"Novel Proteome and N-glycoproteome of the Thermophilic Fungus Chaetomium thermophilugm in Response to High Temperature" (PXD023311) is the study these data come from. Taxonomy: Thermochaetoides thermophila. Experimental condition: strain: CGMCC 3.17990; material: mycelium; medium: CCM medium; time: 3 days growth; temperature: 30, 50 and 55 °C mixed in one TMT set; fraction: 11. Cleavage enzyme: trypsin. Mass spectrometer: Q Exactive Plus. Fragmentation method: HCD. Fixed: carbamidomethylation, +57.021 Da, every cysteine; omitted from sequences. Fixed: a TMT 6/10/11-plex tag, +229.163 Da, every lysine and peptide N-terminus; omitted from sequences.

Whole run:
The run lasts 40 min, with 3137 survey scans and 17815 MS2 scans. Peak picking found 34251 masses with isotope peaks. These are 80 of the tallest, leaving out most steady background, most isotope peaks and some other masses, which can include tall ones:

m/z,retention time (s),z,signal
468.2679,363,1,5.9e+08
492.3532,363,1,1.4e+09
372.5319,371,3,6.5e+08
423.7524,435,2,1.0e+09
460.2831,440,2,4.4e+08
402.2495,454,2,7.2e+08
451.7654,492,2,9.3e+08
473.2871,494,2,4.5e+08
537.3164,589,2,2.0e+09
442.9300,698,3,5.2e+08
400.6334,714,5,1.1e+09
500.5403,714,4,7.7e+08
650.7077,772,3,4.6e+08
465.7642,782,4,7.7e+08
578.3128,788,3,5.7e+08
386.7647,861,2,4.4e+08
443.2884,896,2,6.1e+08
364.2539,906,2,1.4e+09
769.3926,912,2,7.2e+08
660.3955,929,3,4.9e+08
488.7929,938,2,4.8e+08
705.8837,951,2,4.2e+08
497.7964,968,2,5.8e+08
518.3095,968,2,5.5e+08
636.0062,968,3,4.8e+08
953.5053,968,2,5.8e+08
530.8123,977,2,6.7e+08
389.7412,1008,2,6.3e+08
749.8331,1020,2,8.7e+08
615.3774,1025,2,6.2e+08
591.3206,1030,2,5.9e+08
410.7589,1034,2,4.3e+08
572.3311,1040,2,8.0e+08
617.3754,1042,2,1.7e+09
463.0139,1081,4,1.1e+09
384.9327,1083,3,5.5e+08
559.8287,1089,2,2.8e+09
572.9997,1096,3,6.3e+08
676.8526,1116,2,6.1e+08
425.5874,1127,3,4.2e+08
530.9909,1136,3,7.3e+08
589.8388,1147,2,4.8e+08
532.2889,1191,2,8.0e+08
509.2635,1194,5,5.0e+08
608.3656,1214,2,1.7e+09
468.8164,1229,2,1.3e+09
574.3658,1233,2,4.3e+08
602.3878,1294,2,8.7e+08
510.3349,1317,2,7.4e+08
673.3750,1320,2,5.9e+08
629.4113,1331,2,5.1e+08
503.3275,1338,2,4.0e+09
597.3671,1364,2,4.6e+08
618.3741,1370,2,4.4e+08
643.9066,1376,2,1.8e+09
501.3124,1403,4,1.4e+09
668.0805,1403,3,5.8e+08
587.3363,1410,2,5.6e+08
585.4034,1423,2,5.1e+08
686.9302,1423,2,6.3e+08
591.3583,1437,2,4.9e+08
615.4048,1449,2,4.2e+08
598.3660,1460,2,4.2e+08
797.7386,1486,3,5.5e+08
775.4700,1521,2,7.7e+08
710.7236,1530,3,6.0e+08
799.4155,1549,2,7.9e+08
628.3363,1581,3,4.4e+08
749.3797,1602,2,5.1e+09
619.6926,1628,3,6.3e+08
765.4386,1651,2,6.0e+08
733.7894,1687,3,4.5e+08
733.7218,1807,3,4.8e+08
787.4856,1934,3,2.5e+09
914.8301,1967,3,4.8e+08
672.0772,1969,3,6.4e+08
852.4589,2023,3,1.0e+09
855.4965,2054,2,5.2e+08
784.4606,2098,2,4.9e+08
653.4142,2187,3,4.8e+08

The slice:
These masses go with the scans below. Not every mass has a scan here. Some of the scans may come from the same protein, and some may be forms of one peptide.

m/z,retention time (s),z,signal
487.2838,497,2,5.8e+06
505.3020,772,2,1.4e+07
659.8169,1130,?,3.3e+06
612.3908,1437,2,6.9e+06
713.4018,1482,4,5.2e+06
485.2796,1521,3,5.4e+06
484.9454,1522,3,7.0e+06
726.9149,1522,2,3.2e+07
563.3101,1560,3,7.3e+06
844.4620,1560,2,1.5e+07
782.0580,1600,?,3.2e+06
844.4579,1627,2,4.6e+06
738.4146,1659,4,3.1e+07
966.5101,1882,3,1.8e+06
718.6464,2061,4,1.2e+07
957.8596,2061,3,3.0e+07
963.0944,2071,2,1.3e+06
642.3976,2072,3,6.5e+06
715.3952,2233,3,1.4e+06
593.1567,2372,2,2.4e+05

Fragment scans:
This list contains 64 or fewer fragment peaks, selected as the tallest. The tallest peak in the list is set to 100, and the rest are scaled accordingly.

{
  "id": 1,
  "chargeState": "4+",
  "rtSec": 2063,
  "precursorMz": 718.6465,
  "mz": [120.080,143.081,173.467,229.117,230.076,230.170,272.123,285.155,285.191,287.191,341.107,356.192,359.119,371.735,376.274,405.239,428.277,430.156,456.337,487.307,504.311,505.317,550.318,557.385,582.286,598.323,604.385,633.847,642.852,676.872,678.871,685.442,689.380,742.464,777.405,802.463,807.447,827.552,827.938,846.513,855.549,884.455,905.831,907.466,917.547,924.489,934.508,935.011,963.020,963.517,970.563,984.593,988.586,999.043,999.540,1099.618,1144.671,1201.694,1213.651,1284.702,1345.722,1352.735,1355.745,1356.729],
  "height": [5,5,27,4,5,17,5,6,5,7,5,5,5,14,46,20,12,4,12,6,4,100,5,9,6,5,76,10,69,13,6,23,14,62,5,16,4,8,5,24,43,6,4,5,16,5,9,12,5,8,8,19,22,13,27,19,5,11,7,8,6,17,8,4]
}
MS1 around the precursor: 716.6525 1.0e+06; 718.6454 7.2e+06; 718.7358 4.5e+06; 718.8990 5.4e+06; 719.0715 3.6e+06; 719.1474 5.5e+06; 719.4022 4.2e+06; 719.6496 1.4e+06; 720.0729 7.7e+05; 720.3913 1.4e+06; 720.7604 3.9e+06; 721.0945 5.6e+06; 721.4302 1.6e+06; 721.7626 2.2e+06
Assignment: LLTQGIEDNAASEVGGVAAELVEK
Conf.: almost certain
Source protein: Importin N-terminal domain-containing protein (CTHT_0036850, G0S7M4, Chaetomium thermophilum)
What each peak is: 143.081 internal-AA, 229.117 internal-EV, 230.076 internal-DN, 230.170 intact tag, 272.123 internal-AAE, 285.155 internal-GGVA, 341.107 internal-EDN-H2O, 359.119 internal-EDN, 376.274 y1+, 430.156 internal-EDNA, 456.337 b2+, 487.307 y2-H2O+, 505.317 y2+, 557.385 b3+, 604.385 y3+, 685.442 b4+, 742.464 b5+, 827.552 a6+, 846.513 y5+, 855.549 b6+, 917.547 y6+, 984.593 b7+, 988.586 y7+, 1099.618 b8+, 1144.671 y9+, 1201.694 y10+, 1213.651 b9+, 1284.702 b10+, 1355.745 b11+

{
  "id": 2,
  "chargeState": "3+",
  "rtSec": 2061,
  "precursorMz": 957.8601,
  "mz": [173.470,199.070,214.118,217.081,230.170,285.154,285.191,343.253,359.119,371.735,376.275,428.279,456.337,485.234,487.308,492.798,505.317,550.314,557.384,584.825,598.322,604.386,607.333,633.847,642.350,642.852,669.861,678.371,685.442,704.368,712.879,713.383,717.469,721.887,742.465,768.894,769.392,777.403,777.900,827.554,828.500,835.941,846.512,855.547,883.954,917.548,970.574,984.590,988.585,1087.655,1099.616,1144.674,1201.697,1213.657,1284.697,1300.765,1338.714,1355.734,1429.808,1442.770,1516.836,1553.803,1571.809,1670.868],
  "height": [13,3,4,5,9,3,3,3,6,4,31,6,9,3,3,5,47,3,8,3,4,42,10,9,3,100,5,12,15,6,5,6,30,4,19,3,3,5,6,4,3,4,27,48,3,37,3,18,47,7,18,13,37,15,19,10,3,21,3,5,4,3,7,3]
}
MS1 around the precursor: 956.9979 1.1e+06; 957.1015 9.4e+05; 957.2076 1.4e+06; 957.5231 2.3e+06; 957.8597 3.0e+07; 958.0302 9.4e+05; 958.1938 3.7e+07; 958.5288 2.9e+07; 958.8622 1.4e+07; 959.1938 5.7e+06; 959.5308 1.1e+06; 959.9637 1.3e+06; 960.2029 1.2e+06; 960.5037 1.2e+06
Same neutral mass as scan 1, at another charge and at about the same time. Shared peaks include that scan's y1+, y2+, y3+, y5+, y6+, y7+, y9+ and y10+.
Assignment: LLTQGIEDNAASEVGGVAAELVEK
Conf.: almost certain
Source protein: Importin N-terminal domain-containing protein (CTHT_0036850, G0S7M4, Chaetomium thermophilum)
What each peak is: 199.070 internal-SE-H2O, 214.118 internal-VGG, 217.081 internal-SE, 230.170 intact tag, 285.154 internal-GGVA, 343.253 b1+, 359.119 internal-EDN, 376.275 y1+, 456.337 b2+, 487.308 y2-H2O+, 505.317 y2+, 557.384 b3+, 604.386 y3+, 685.442 b4+, 717.469 y4+, 742.465 b5+, 827.554 a6+, 828.500 y5-H2O+, 846.512 y5+, 855.547 b6+, 917.548 y6+, 970.574 y7-H2O+, 984.590 b7+, 988.585 y7+, 1087.655 y8+, 1099.616 b8+, 1144.674 y9+, 1201.697 y10+, 1213.657 b9+, 1284.697 b10+, 1300.765 y11+, 1338.714 b11-NH3+, 1355.734 b11+, 1429.808 y12+, 1442.770 b12+, 1516.836 y13+, 1553.803 b13-H2O+, 1571.809 b13+, 1670.868 b14+

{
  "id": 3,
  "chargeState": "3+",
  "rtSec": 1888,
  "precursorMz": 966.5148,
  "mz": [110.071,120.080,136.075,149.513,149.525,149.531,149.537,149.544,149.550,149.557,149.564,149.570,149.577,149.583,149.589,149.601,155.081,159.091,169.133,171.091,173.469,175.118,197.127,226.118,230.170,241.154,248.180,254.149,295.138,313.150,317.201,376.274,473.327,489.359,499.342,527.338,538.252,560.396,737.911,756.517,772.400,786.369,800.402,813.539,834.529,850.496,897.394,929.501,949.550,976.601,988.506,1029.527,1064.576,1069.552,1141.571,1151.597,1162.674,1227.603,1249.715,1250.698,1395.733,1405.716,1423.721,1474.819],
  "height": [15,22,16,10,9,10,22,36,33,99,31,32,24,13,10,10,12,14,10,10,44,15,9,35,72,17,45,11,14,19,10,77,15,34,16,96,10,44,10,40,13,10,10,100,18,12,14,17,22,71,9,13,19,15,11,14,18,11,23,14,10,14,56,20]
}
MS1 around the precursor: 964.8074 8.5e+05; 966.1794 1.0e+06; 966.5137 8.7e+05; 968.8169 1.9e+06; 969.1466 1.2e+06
Assignment: SPLPPLDDSGSQPQSWYGPVALK
Conf.: almost certain
Source protein: Importin N-terminal domain-containing protein (CTHT_0036850, G0S7M4, Chaetomium thermophilum)
What each peak is: 136.075 immonium Y, 155.081 internal-GP, 159.091 immonium W, 169.133 internal-PV-CO, 197.127 internal-PV, 226.118 internal-QP, 230.170 intact tag, 254.149 internal-GPV, 295.138 internal-SQP-H2O, 313.150 internal-SQP, 317.201 b1+, 376.274 y1+, 489.359 y2+, 499.342 a3+, 527.338 b3+, 538.252 internal-PPLDD, 560.396 y3+, 737.911 y11++, 756.517 y5+, 813.539 y6+, 834.529 b6+, 949.550 b7+, 976.601 y7+, 1064.576 b8+, 1151.597 b9+, 1162.674 y8+, 1249.715 y9+, 1395.733 a12+, 1405.716 b12-H2O+, 1423.721 b12+, 1474.819 y11+

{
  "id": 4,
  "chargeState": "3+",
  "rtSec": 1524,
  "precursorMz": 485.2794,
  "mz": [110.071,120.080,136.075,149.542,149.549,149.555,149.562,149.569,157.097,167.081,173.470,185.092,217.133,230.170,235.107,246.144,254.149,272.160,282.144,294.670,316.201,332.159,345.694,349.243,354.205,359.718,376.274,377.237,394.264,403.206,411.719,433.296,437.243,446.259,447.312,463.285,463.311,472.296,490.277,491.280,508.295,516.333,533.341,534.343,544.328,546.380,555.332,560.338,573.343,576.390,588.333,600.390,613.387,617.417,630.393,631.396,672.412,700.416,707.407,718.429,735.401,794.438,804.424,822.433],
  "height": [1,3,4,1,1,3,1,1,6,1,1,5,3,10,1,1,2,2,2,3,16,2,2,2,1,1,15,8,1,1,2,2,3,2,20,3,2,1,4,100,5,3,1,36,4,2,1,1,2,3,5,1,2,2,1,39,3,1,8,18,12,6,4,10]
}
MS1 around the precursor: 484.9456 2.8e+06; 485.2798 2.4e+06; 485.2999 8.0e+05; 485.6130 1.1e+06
Assignment: FNPFSPSAK selected as M+1
Conf.: almost certain
Source protein: Large ribosomal subunit protein mL53 (CTHT_0054280, G0SBP2, Chaetomium thermophilum)
What each peak is: 120.080 immonium F, 157.097 internal-SP-CO, 167.081 internal-SP-H2O, 185.092 internal-SP, 230.170 intact tag, 235.107 internal-FS, 316.201 y4++, 332.159 internal-PFS, 349.243 a1+, 359.718 y5++, 376.274 y1+, 377.237 b1+, 447.312 y2+, 463.285 a2+, 491.280 b2+, 516.333 y3-H2O+, 534.343 y3+, 560.338 a3+, 588.333 b3+, 613.387 y4-H2O+, 631.396 y4+, 700.416 y5-H2O+, 707.407 a4+, 718.429 y5+, 735.401 b4+, 794.438 a5+, 804.424 b5-H2O+, 822.433 b5+

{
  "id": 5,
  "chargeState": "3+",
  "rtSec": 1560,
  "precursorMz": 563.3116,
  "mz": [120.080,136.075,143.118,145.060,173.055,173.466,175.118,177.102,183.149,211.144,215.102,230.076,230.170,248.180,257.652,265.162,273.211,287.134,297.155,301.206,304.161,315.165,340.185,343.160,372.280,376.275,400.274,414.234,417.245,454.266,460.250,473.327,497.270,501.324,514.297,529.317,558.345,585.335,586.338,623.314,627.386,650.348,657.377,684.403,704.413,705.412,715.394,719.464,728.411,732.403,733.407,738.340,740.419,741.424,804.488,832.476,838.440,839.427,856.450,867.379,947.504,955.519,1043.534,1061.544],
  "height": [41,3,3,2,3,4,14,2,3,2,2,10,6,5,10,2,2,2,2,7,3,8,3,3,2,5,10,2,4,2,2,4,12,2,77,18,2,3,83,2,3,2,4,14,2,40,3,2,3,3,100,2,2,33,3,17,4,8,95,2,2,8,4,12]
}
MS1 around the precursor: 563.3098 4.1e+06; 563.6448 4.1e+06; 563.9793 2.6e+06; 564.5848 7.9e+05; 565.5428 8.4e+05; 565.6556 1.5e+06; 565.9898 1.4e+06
Assignment: AVEGFVN(deam)GGIPLER
Conf.: almost certain
Source protein: Importin N-terminal domain-containing protein (CTHT_0036850, G0S7M4, Chaetomium thermophilum)
What each peak is: 120.080 immonium F, 145.060 internal-N(deam)G-CO, 173.055 internal-N(deam)G, 175.118 y1+, 183.149 internal-IP-CO, 211.144 internal-IP, 215.102 internal-VN(deam), 230.076 internal-N(deam)GG, 230.170 intact tag, 257.652 y4++, 273.211 a1+, 287.134 y2-NH3+, 301.206 b1+, 304.161 y2+, 340.185 internal-PLE, 343.160 internal-N(deam)GGI, 372.280 a2+, 400.274 b2+, 417.245 y3+, 497.270 y4-NH3+, 501.324 a3+, 514.297 y4+, 529.317 b3+, 558.345 a4+, 586.338 b4+, 627.386 y5+, 684.403 y6+, 705.412 a5+, 715.394 b5-H2O+, 733.407 b5+, 741.424 y7+, 832.476 b6+, 838.440 y8-H2O+, 839.427 y8-NH3+, 856.450 y8+, 947.504 b7+, 955.519 y9+, 1043.534 b9-H2O+, 1061.544 b9+

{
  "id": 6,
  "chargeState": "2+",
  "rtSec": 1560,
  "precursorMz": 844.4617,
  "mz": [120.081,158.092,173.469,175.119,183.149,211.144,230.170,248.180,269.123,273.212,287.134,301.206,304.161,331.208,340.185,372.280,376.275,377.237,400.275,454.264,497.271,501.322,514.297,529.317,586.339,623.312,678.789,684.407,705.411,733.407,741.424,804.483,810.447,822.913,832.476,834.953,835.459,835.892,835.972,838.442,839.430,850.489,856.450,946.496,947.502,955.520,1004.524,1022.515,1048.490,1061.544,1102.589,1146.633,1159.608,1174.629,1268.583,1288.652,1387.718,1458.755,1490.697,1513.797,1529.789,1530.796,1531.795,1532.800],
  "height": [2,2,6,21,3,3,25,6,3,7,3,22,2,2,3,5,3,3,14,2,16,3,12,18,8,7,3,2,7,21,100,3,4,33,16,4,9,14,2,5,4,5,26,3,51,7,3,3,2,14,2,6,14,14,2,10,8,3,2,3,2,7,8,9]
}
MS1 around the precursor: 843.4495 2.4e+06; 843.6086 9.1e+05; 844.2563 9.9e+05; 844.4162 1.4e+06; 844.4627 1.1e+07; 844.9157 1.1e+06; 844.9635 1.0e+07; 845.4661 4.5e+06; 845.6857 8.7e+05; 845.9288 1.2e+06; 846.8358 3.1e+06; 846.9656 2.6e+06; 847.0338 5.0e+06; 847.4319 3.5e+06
Same neutral mass as scan 5, in a different charge state and at about the same time. Recurring here: that scan's b9+, y1+, y2+, y4+, y6+, y7+, y8+ and y9+.
Assignment: AVEGFVN(deam)GGIPLER
Conf.: almost certain
Source protein: Importin N-terminal domain-containing protein (CTHT_0036850, G0S7M4, Chaetomium thermophilum)
What each peak is: 120.081 immonium F, 158.092 y1-NH3+, 175.119 y1+, 183.149 internal-IP-CO, 211.144 internal-IP, 230.170 intact tag, 273.212 a1+, 287.134 y2-NH3+, 301.206 b1+, 304.161 y2+, 340.185 internal-PLE, 372.280 a2+, 400.275 b2+, 497.271 y4-NH3+, 501.322 a3+, 514.297 y4+, 529.317 b3+, 586.339 b4+, 684.407 y6+, 705.411 a5+, 733.407 b5+, 741.424 y7+, 804.483 a6+, 832.476 b6+, 835.459 precursor-H2O++, 838.442 y8-H2O+, 839.430 y8-NH3+, 856.450 y8+, 947.502 b7+, 955.520 y9+, 1004.524 b8+, 1061.544 b9+, 1102.589 y10+, 1146.633 a10+, 1159.608 y11+, 1174.629 b10+, 1288.652 y12+, 1387.718 y13+, 1513.797 b13+

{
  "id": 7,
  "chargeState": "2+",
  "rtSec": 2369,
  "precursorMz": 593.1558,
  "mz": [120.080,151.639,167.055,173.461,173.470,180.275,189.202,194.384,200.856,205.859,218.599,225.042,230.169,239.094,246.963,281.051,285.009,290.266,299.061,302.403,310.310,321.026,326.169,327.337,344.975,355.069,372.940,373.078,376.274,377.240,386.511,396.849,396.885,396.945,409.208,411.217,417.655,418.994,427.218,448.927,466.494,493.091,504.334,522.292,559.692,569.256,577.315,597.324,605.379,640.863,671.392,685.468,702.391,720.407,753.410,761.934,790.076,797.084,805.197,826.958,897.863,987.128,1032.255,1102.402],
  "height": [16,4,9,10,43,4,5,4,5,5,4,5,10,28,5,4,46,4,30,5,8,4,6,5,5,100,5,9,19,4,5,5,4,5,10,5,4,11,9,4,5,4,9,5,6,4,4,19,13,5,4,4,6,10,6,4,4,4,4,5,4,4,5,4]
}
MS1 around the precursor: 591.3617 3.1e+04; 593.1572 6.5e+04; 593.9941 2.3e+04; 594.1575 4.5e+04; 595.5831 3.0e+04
Assignment: not identified

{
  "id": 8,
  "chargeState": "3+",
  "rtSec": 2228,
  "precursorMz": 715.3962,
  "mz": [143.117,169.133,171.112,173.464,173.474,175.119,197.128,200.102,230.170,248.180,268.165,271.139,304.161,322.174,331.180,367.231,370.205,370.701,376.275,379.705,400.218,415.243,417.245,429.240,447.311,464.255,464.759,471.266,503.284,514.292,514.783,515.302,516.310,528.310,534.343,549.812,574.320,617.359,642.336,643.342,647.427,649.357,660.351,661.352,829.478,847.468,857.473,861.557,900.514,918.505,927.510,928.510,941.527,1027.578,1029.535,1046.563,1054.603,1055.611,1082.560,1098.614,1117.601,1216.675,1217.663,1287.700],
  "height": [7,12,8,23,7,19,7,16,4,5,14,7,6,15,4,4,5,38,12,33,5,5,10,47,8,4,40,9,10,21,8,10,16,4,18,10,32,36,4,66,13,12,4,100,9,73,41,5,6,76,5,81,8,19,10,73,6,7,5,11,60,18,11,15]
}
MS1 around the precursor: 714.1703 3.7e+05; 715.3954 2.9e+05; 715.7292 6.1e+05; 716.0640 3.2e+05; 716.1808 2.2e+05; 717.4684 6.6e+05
Assignment: AMAASPVAVAQAMVTVLER
Conf.: almost certain
Source protein: RRM domain-containing protein (CTHT_0002050, G0RZ83, Chaetomium thermophilum)
What each peak is: 143.117 internal-VA-CO, 169.133 internal-PV-CO, 171.112 internal-VA, 175.119 y1+, 197.128 internal-PV, 200.102 internal-AQ, 230.170 intact tag, 268.165 internal-PVA, 271.139 internal-AQA, 304.161 y2+, 367.231 internal-PVAV, 370.205 internal-AVAQ, 400.218 y3-NH3+, 417.245 y3+, 503.284 b3+, 514.783 y9-H2O++, 516.310 y4+, 574.320 b4+, 617.359 y5+, 643.342 b5-H2O+, 661.352 b5+, 829.478 a7+, 847.468 y7+, 857.473 b7+, 900.514 a8+, 918.505 y8+, 928.510 b8+, 1027.578 b9+, 1029.535 y9-NH3+, 1046.563 y9+, 1098.614 b10+, 1117.601 y10+, 1216.675 y11+, 1287.700 y12+

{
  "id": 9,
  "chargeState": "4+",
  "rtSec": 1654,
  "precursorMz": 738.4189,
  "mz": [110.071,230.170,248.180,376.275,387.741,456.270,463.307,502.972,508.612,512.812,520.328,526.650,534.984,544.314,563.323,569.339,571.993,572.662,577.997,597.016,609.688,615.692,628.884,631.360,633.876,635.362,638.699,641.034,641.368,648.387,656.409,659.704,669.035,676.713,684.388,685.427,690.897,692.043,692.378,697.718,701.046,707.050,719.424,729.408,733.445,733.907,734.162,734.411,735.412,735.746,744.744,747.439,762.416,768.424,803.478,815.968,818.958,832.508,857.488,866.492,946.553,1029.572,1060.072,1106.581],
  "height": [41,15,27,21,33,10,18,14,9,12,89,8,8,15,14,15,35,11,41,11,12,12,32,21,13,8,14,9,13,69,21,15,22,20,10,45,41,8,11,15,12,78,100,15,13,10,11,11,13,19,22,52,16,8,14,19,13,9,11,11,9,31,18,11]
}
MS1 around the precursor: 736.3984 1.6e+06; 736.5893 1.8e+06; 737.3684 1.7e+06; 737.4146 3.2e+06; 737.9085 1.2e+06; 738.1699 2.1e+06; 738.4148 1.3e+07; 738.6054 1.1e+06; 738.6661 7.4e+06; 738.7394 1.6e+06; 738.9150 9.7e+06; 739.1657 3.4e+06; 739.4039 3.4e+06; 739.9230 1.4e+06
Assignment: KQAELDLLHAQTNPEFPLSLAR selected as M+1
Conf.: less likely
Source protein: Importin N-terminal domain-containing protein (CTHT_0036850, G0S7M4, Chaetomium thermophilum), if the peptide is right
What each peak is: 110.071 immonium H, 230.170 intact tag, 502.972 b9+++, 526.650 b10+++, 569.339 b11+++, 628.884 b7++, 641.034 b13+++, 641.368 b13+++ isotope, 656.409 y6+, 685.427 b8++, 733.907 precursor-NH3++++, 734.162 precursor-NH3++++ isotope, 734.411 precursor-NH3++++ 2nd isotope, 803.478 y7+, 1029.572 y9+

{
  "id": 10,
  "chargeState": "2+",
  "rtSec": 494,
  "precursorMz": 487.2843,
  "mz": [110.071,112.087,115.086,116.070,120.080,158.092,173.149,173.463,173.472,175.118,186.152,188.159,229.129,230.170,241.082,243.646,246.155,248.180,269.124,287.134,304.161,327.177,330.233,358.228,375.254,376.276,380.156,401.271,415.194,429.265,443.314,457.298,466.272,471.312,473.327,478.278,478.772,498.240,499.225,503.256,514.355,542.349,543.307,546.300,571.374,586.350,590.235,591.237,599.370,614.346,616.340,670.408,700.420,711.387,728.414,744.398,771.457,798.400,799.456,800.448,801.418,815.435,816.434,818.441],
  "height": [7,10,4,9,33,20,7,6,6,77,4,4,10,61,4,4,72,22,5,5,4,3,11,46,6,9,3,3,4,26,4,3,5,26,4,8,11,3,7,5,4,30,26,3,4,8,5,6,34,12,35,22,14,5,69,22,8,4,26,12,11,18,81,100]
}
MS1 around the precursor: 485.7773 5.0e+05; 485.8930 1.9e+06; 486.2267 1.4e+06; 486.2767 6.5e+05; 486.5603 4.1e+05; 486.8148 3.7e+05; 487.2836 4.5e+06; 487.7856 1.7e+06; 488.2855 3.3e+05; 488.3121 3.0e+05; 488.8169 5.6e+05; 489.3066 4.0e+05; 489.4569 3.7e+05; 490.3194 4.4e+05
Assignment: AGIAN(deam)AAR
Conf.: about even
Next best: QGEAIAR, less likely; AGIAAN(deam)AR, less likely
Source protein: RRM domain-containing protein (CTHT_0002050, G0RZ83, Chaetomium thermophilum), if the peptide is right
What each peak is for the leading candidate: 112.087 immonium R-NH3, 158.092 y1-NH3+, 175.118 y1+, 229.129 y2-NH3+, 230.170 intact tag, 246.155 y2+, 330.233 a2+, 358.228 b2+, 415.194 y4-NH3+, 443.314 a3+, 471.312 b3+, 478.278 precursor-H2O++, 478.772 precursor-NH3++, 503.256 y5+, 514.355 a4+, 542.349 b4+, 616.340 y6+, 700.420 a6+, 711.387 b6-NH3+, 728.414 b6+, 771.457 a7+, 799.456 b7+

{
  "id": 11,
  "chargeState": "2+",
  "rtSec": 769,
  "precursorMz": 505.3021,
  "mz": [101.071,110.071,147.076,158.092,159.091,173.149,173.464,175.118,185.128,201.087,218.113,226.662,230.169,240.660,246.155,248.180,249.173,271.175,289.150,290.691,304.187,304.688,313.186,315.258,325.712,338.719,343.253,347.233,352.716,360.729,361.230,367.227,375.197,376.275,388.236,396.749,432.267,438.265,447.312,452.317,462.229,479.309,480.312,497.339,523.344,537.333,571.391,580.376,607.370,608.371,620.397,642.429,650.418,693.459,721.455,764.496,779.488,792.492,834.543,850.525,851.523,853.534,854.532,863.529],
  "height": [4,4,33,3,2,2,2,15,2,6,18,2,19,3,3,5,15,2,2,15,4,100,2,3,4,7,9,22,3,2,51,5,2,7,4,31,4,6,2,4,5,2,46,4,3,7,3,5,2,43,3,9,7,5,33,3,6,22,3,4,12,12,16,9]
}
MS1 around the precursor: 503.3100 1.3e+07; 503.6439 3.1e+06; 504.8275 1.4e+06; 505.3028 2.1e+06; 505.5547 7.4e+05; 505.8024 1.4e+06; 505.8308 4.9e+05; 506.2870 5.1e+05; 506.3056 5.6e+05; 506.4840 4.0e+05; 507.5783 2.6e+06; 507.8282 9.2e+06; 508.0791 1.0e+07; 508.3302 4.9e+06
Assignment: LHQLAAQ
Conf.: almost certain
Source protein: Importin N-terminal domain-containing protein (CTHT_0036850, G0S7M4, Chaetomium thermophilum)
What each peak is: 101.071 immonium Q, 110.071 immonium H, 147.076 y1+, 185.128 internal-LA, 201.087 y2-NH3+, 218.113 y2+, 230.169 intact tag, 289.150 y3+, 313.186 internal-QLA, 315.258 a1+, 343.253 b1+, 352.716 b4-NH3++, 361.230 b4++, 388.236 b5-NH3++, 396.749 b5++, 432.267 b6++, 452.317 a2+, 480.312 b2+, 580.376 a3+, 608.371 b3+, 693.459 a4+, 721.455 b4+, 764.496 a5+, 792.492 b5+, 863.529 b6+
Probable co-eluting peptide: HAVLALR/2 at m/z 504.83, with 175.118 y1+, 438.265 b2+, 537.333 b3+, 571.391 y5+, 642.429 y6+, 650.418 b4+, 834.543 b6+

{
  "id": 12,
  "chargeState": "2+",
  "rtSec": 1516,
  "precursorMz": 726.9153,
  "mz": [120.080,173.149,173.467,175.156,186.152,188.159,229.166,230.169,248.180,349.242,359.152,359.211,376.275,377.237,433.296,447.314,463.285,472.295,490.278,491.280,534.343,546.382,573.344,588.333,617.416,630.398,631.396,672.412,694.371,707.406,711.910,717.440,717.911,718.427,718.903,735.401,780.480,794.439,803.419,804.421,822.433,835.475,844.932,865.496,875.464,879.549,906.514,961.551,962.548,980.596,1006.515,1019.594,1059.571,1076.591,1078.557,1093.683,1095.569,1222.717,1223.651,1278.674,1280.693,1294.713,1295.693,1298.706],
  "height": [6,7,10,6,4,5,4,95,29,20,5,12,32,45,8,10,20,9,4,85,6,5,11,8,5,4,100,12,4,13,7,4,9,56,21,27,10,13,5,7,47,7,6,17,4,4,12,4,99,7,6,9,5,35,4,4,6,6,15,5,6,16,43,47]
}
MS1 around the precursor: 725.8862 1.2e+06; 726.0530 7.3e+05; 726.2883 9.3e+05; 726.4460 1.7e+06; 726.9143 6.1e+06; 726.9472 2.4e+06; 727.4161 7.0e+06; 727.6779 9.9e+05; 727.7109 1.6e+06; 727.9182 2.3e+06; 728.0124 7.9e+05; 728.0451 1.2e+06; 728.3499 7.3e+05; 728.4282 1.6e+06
Assignment: FNPFSPSAK
Conf.: almost certain
Source protein: Large ribosomal subunit protein mL53 (CTHT_0054280, G0SBP2, Chaetomium thermophilum)
What each peak is: 120.080 immonium F, 230.169 intact tag, 349.242 a1+, 376.275 y1+, 377.237 b1+, 447.314 y2+, 463.285 a2+, 491.280 b2+, 534.343 y3+, 588.333 b3+, 631.396 y4+, 707.406 a4+, 717.911 precursor-H2O++, 718.427 y5+, 735.401 b4+, 794.439 a5+, 804.421 b5-H2O+, 822.433 b5+, 865.496 y6+, 962.548 y7+, 1006.515 b7+, 1059.571 y8-NH3+, 1076.591 y8+

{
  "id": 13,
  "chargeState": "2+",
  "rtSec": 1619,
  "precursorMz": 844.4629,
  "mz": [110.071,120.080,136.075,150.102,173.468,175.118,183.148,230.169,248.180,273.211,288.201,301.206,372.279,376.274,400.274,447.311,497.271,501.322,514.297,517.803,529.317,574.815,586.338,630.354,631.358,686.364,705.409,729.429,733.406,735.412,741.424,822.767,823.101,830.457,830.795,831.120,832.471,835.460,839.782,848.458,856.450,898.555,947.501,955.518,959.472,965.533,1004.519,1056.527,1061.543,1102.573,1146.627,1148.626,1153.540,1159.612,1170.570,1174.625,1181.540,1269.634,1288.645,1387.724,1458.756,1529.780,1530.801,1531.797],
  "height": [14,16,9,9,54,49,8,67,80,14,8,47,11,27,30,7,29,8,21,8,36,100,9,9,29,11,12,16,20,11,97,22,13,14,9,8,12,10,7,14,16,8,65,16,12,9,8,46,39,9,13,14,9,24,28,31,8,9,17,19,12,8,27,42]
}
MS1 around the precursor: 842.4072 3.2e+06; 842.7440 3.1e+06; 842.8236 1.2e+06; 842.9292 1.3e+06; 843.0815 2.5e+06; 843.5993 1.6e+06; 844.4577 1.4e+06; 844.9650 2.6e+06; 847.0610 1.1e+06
The same neutral mass as scan 5, in a different charge state. Recurring here: scan 5's b6+, b7+, b9+, y1+, y4+, y7+, y8+ and y9+.
Assignment: AVEGFVN(deam)GGIPLER
Conf.: almost certain
Source protein: Importin N-terminal domain-containing protein (CTHT_0036850, G0S7M4, Chaetomium thermophilum)
What each peak is: 120.080 immonium F, 175.118 y1+, 230.169 intact tag, 273.211 a1+, 301.206 b1+, 372.279 a2+, 400.274 b2+, 497.271 y4-NH3+, 501.322 a3+, 514.297 y4+, 529.317 b3+, 586.338 b4+, 705.409 a5+, 733.406 b5+, 741.424 y7+, 832.471 b6+, 835.460 precursor-H2O++, 856.450 y8+, 947.501 b7+, 955.518 y9+, 1004.519 b8+, 1061.543 b9+, 1146.627 a10+, 1159.612 y11+, 1174.625 b10+, 1288.645 y12+, 1387.724 y13+

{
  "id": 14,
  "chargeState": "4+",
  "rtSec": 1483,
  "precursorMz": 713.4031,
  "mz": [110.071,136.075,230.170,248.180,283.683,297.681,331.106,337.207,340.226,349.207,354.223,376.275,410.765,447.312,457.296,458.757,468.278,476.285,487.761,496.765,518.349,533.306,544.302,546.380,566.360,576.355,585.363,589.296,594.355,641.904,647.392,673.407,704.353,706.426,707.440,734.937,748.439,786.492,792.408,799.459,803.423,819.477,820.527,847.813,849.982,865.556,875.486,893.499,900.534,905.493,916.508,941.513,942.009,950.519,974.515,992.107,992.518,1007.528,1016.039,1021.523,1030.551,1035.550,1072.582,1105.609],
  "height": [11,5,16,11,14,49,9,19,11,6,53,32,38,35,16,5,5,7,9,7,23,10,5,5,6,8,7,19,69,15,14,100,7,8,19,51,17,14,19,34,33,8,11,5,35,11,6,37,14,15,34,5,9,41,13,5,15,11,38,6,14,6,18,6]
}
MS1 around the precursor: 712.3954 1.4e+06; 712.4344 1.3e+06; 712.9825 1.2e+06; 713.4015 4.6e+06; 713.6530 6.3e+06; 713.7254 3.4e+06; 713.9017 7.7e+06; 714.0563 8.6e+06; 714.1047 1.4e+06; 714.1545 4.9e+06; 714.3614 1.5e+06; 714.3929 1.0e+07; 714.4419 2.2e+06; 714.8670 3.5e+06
Assignment: LNHLLMNSTEGEILRPGAEAVK
Conf.: almost certain
Source protein: Importin N-terminal domain-containing protein (CTHT_0036850, G0S7M4, Chaetomium thermophilum)
What each peak is: 110.071 immonium H, 230.170 intact tag, 297.681 b3++, 354.223 b4++, 376.275 y1+, 410.765 b5++, 457.296 b2+, 476.285 b6++, 533.306 b7++, 546.380 y3+, 566.360 a3+, 585.363 y9++, 594.355 b3+, 641.904 y10++, 706.426 y11++, 707.440 b4+, 734.937 y12++, 799.459 y13++, 820.527 b5+, 849.982 y14++, 893.499 y15++, 900.534 y7+, 941.513 y16-H2O++, 942.009 y16-NH3++, 950.519 y16++, 1007.528 y17-NH3++, 1016.039 y17++, 1072.582 y18++
Probable co-eluting peptide: YVNGELSLSEATEAAK/3 at m/z 714.05, with 447.312 y2+, 518.349 y3+, 647.392 y4+, 748.439 y5+, 792.408 b5+, 819.477 y6+, 905.493 b6+, 992.518 b7+, 1035.550 y8+, 1105.609 b8+

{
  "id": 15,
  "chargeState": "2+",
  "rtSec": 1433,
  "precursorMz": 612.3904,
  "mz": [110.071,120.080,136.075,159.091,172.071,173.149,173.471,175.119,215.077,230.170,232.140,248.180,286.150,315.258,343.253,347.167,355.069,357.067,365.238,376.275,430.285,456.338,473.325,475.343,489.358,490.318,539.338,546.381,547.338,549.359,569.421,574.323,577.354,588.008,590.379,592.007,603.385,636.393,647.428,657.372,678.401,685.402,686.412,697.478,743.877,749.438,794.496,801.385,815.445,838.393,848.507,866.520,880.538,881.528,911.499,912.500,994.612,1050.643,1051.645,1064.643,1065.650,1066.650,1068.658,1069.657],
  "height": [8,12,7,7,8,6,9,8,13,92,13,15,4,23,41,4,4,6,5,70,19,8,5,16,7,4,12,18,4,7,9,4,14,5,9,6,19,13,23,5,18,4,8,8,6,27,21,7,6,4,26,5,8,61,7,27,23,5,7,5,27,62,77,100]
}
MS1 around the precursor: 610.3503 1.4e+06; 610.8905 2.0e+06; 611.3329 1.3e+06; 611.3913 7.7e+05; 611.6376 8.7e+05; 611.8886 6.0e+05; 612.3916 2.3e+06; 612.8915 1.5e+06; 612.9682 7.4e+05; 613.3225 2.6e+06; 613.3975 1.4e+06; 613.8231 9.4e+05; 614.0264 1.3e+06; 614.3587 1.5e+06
Assignment: LSFTAVK
Conf.: almost certain
Source protein: Putative aminotransferase class I and II family protein (CTHT_0036500, G0S7D8, Chaetomium thermophilum)
What each peak is: 120.080 immonium F, 230.170 intact tag, 315.258 a1+, 343.253 b1+, 376.275 y1+, 430.285 b2+, 475.343 y2+, 546.381 y3+, 549.359 a3+, 577.354 b3+, 603.385 precursor-H2O++, 647.428 y4+, 678.401 b4+, 749.438 b5+, 794.496 y5+, 848.507 b6+, 881.528 y6+

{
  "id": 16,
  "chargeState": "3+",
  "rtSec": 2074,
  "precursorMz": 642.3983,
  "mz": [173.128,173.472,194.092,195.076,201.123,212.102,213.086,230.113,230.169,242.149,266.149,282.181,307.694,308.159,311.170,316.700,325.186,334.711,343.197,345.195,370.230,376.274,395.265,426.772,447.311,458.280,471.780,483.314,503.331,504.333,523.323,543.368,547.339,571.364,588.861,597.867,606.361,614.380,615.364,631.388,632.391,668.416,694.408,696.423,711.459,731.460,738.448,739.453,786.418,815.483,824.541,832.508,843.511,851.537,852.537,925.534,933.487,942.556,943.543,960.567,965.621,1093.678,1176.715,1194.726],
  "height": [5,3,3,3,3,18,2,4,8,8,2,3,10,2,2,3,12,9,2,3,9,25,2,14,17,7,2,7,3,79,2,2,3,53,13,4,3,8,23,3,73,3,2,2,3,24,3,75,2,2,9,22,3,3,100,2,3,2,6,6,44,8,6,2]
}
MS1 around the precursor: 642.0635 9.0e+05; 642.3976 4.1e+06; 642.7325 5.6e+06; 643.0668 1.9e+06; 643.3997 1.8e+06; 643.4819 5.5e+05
Assignment: DLLPALLQTVQGAK
Conf.: almost certain
Source protein: RRM domain-containing protein (CTHT_0002050, G0RZ83, Chaetomium thermophilum)
What each peak is: 173.128 internal-TV-CO, 201.123 internal-TV, 212.102 internal-QT-H2O, 230.113 internal-QT, 230.169 intact tag, 242.149 internal-LQ, 282.181 internal-LPA, 316.700 y4++, 325.186 internal-LQT-H2O, 343.197 internal-LQT, 345.195 b1+, 376.274 y1+, 395.265 internal-LLPA, 447.311 y2+, 458.280 b2+, 471.780 y7-H2O++, 504.333 y3+, 523.323 internal-PALLQ, 543.368 a3+, 571.364 b3+, 614.380 y4-H2O+, 615.364 y4-NH3+, 632.391 y4+, 668.416 b4+, 711.459 a5+, 731.460 y5+, 739.453 b5+, 815.483 y6-NH3+, 824.541 a6+, 832.508 y6+, 852.537 b6+, 942.556 y7-H2O+, 943.543 y7-NH3+, 960.567 y7+, 965.621 b7+, 1093.678 b8+, 1176.715 b9-H2O+, 1194.726 b9+

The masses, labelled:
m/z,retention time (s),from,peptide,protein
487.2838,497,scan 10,AGIAN(deam)AAR (uncertain),"RRM domain-containing protein (G0RZ83), if the peptide is right"
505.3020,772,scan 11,LHQLAAQ,Importin N-terminal domain-containing protein (G0S7M4)
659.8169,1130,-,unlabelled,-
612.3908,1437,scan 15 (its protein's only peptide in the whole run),LSFTAVK,Putative aminotransferase class I and II family protein (G0S7D8) (rests on one peptide)
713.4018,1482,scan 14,LNHLLMNSTEGEILRPGAEAVK,Importin N-terminal domain-containing protein (G0S7M4)
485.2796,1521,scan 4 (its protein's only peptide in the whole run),FNPFSPSAK selected as M+1,Large ribosomal subunit protein mL53 (G0SBP2) (rests on one peptide)
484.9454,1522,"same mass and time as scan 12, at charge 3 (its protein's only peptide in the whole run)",FNPFSPSAK,Large ribosomal subunit protein mL53 (G0SBP2) (rests on one peptide)
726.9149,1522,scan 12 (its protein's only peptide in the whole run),FNPFSPSAK,Large ribosomal subunit protein mL53 (G0SBP2) (rests on one peptide)
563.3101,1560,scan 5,AVEGFVN(deam)GGIPLER,Importin N-terminal domain-containing protein (G0S7M4)
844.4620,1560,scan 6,AVEGFVN(deam)GGIPLER,Importin N-terminal domain-containing protein (G0S7M4)
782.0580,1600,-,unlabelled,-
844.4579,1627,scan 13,AVEGFVN(deam)GGIPLER,Importin N-terminal domain-containing protein (G0S7M4)
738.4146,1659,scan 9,KQAELDLLHAQTNPEFPLSLAR selected as M+1 (only a guess),"Importin N-terminal domain-containing protein (G0S7M4), if the peptide is right"
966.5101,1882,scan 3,SPLPPLDDSGSQPQSWYGPVALK,Importin N-terminal domain-containing protein (G0S7M4)
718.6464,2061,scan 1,LLTQGIEDNAASEVGGVAAELVEK,Importin N-terminal domain-containing protein (G0S7M4)
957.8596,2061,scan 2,LLTQGIEDNAASEVGGVAAELVEK,Importin N-terminal domain-containing protein (G0S7M4)
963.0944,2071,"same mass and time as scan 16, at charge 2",DLLPALLQTVQGAK,RRM domain-containing protein (G0RZ83)
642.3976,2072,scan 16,DLLPALLQTVQGAK,RRM domain-containing protein (G0RZ83)
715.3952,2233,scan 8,AMAASPVAVAQAMVTVLER,RRM domain-containing protein (G0RZ83)
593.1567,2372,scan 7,unlabelled,-

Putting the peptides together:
- Scans 1, 2, 3, 5, 6, 11, 13 and 14: 5 peptides of Importin N-terminal domain-containing protein (CTHT_0036850, G0S7M4, Chaetomium thermophilum). These scans cover residues 236-258, 533-546, 696-717, 749-772 and 1021-1027 of its 1027 residues. Scan 9 may belong here too.
- Scans 8 and 16: 2 peptides of RRM domain-containing protein (CTHT_0002050, G0RZ83, Chaetomium thermophilum). These scans cover residues 97-110 and 611-629 of its 805 residues. Scan 10 may belong here too.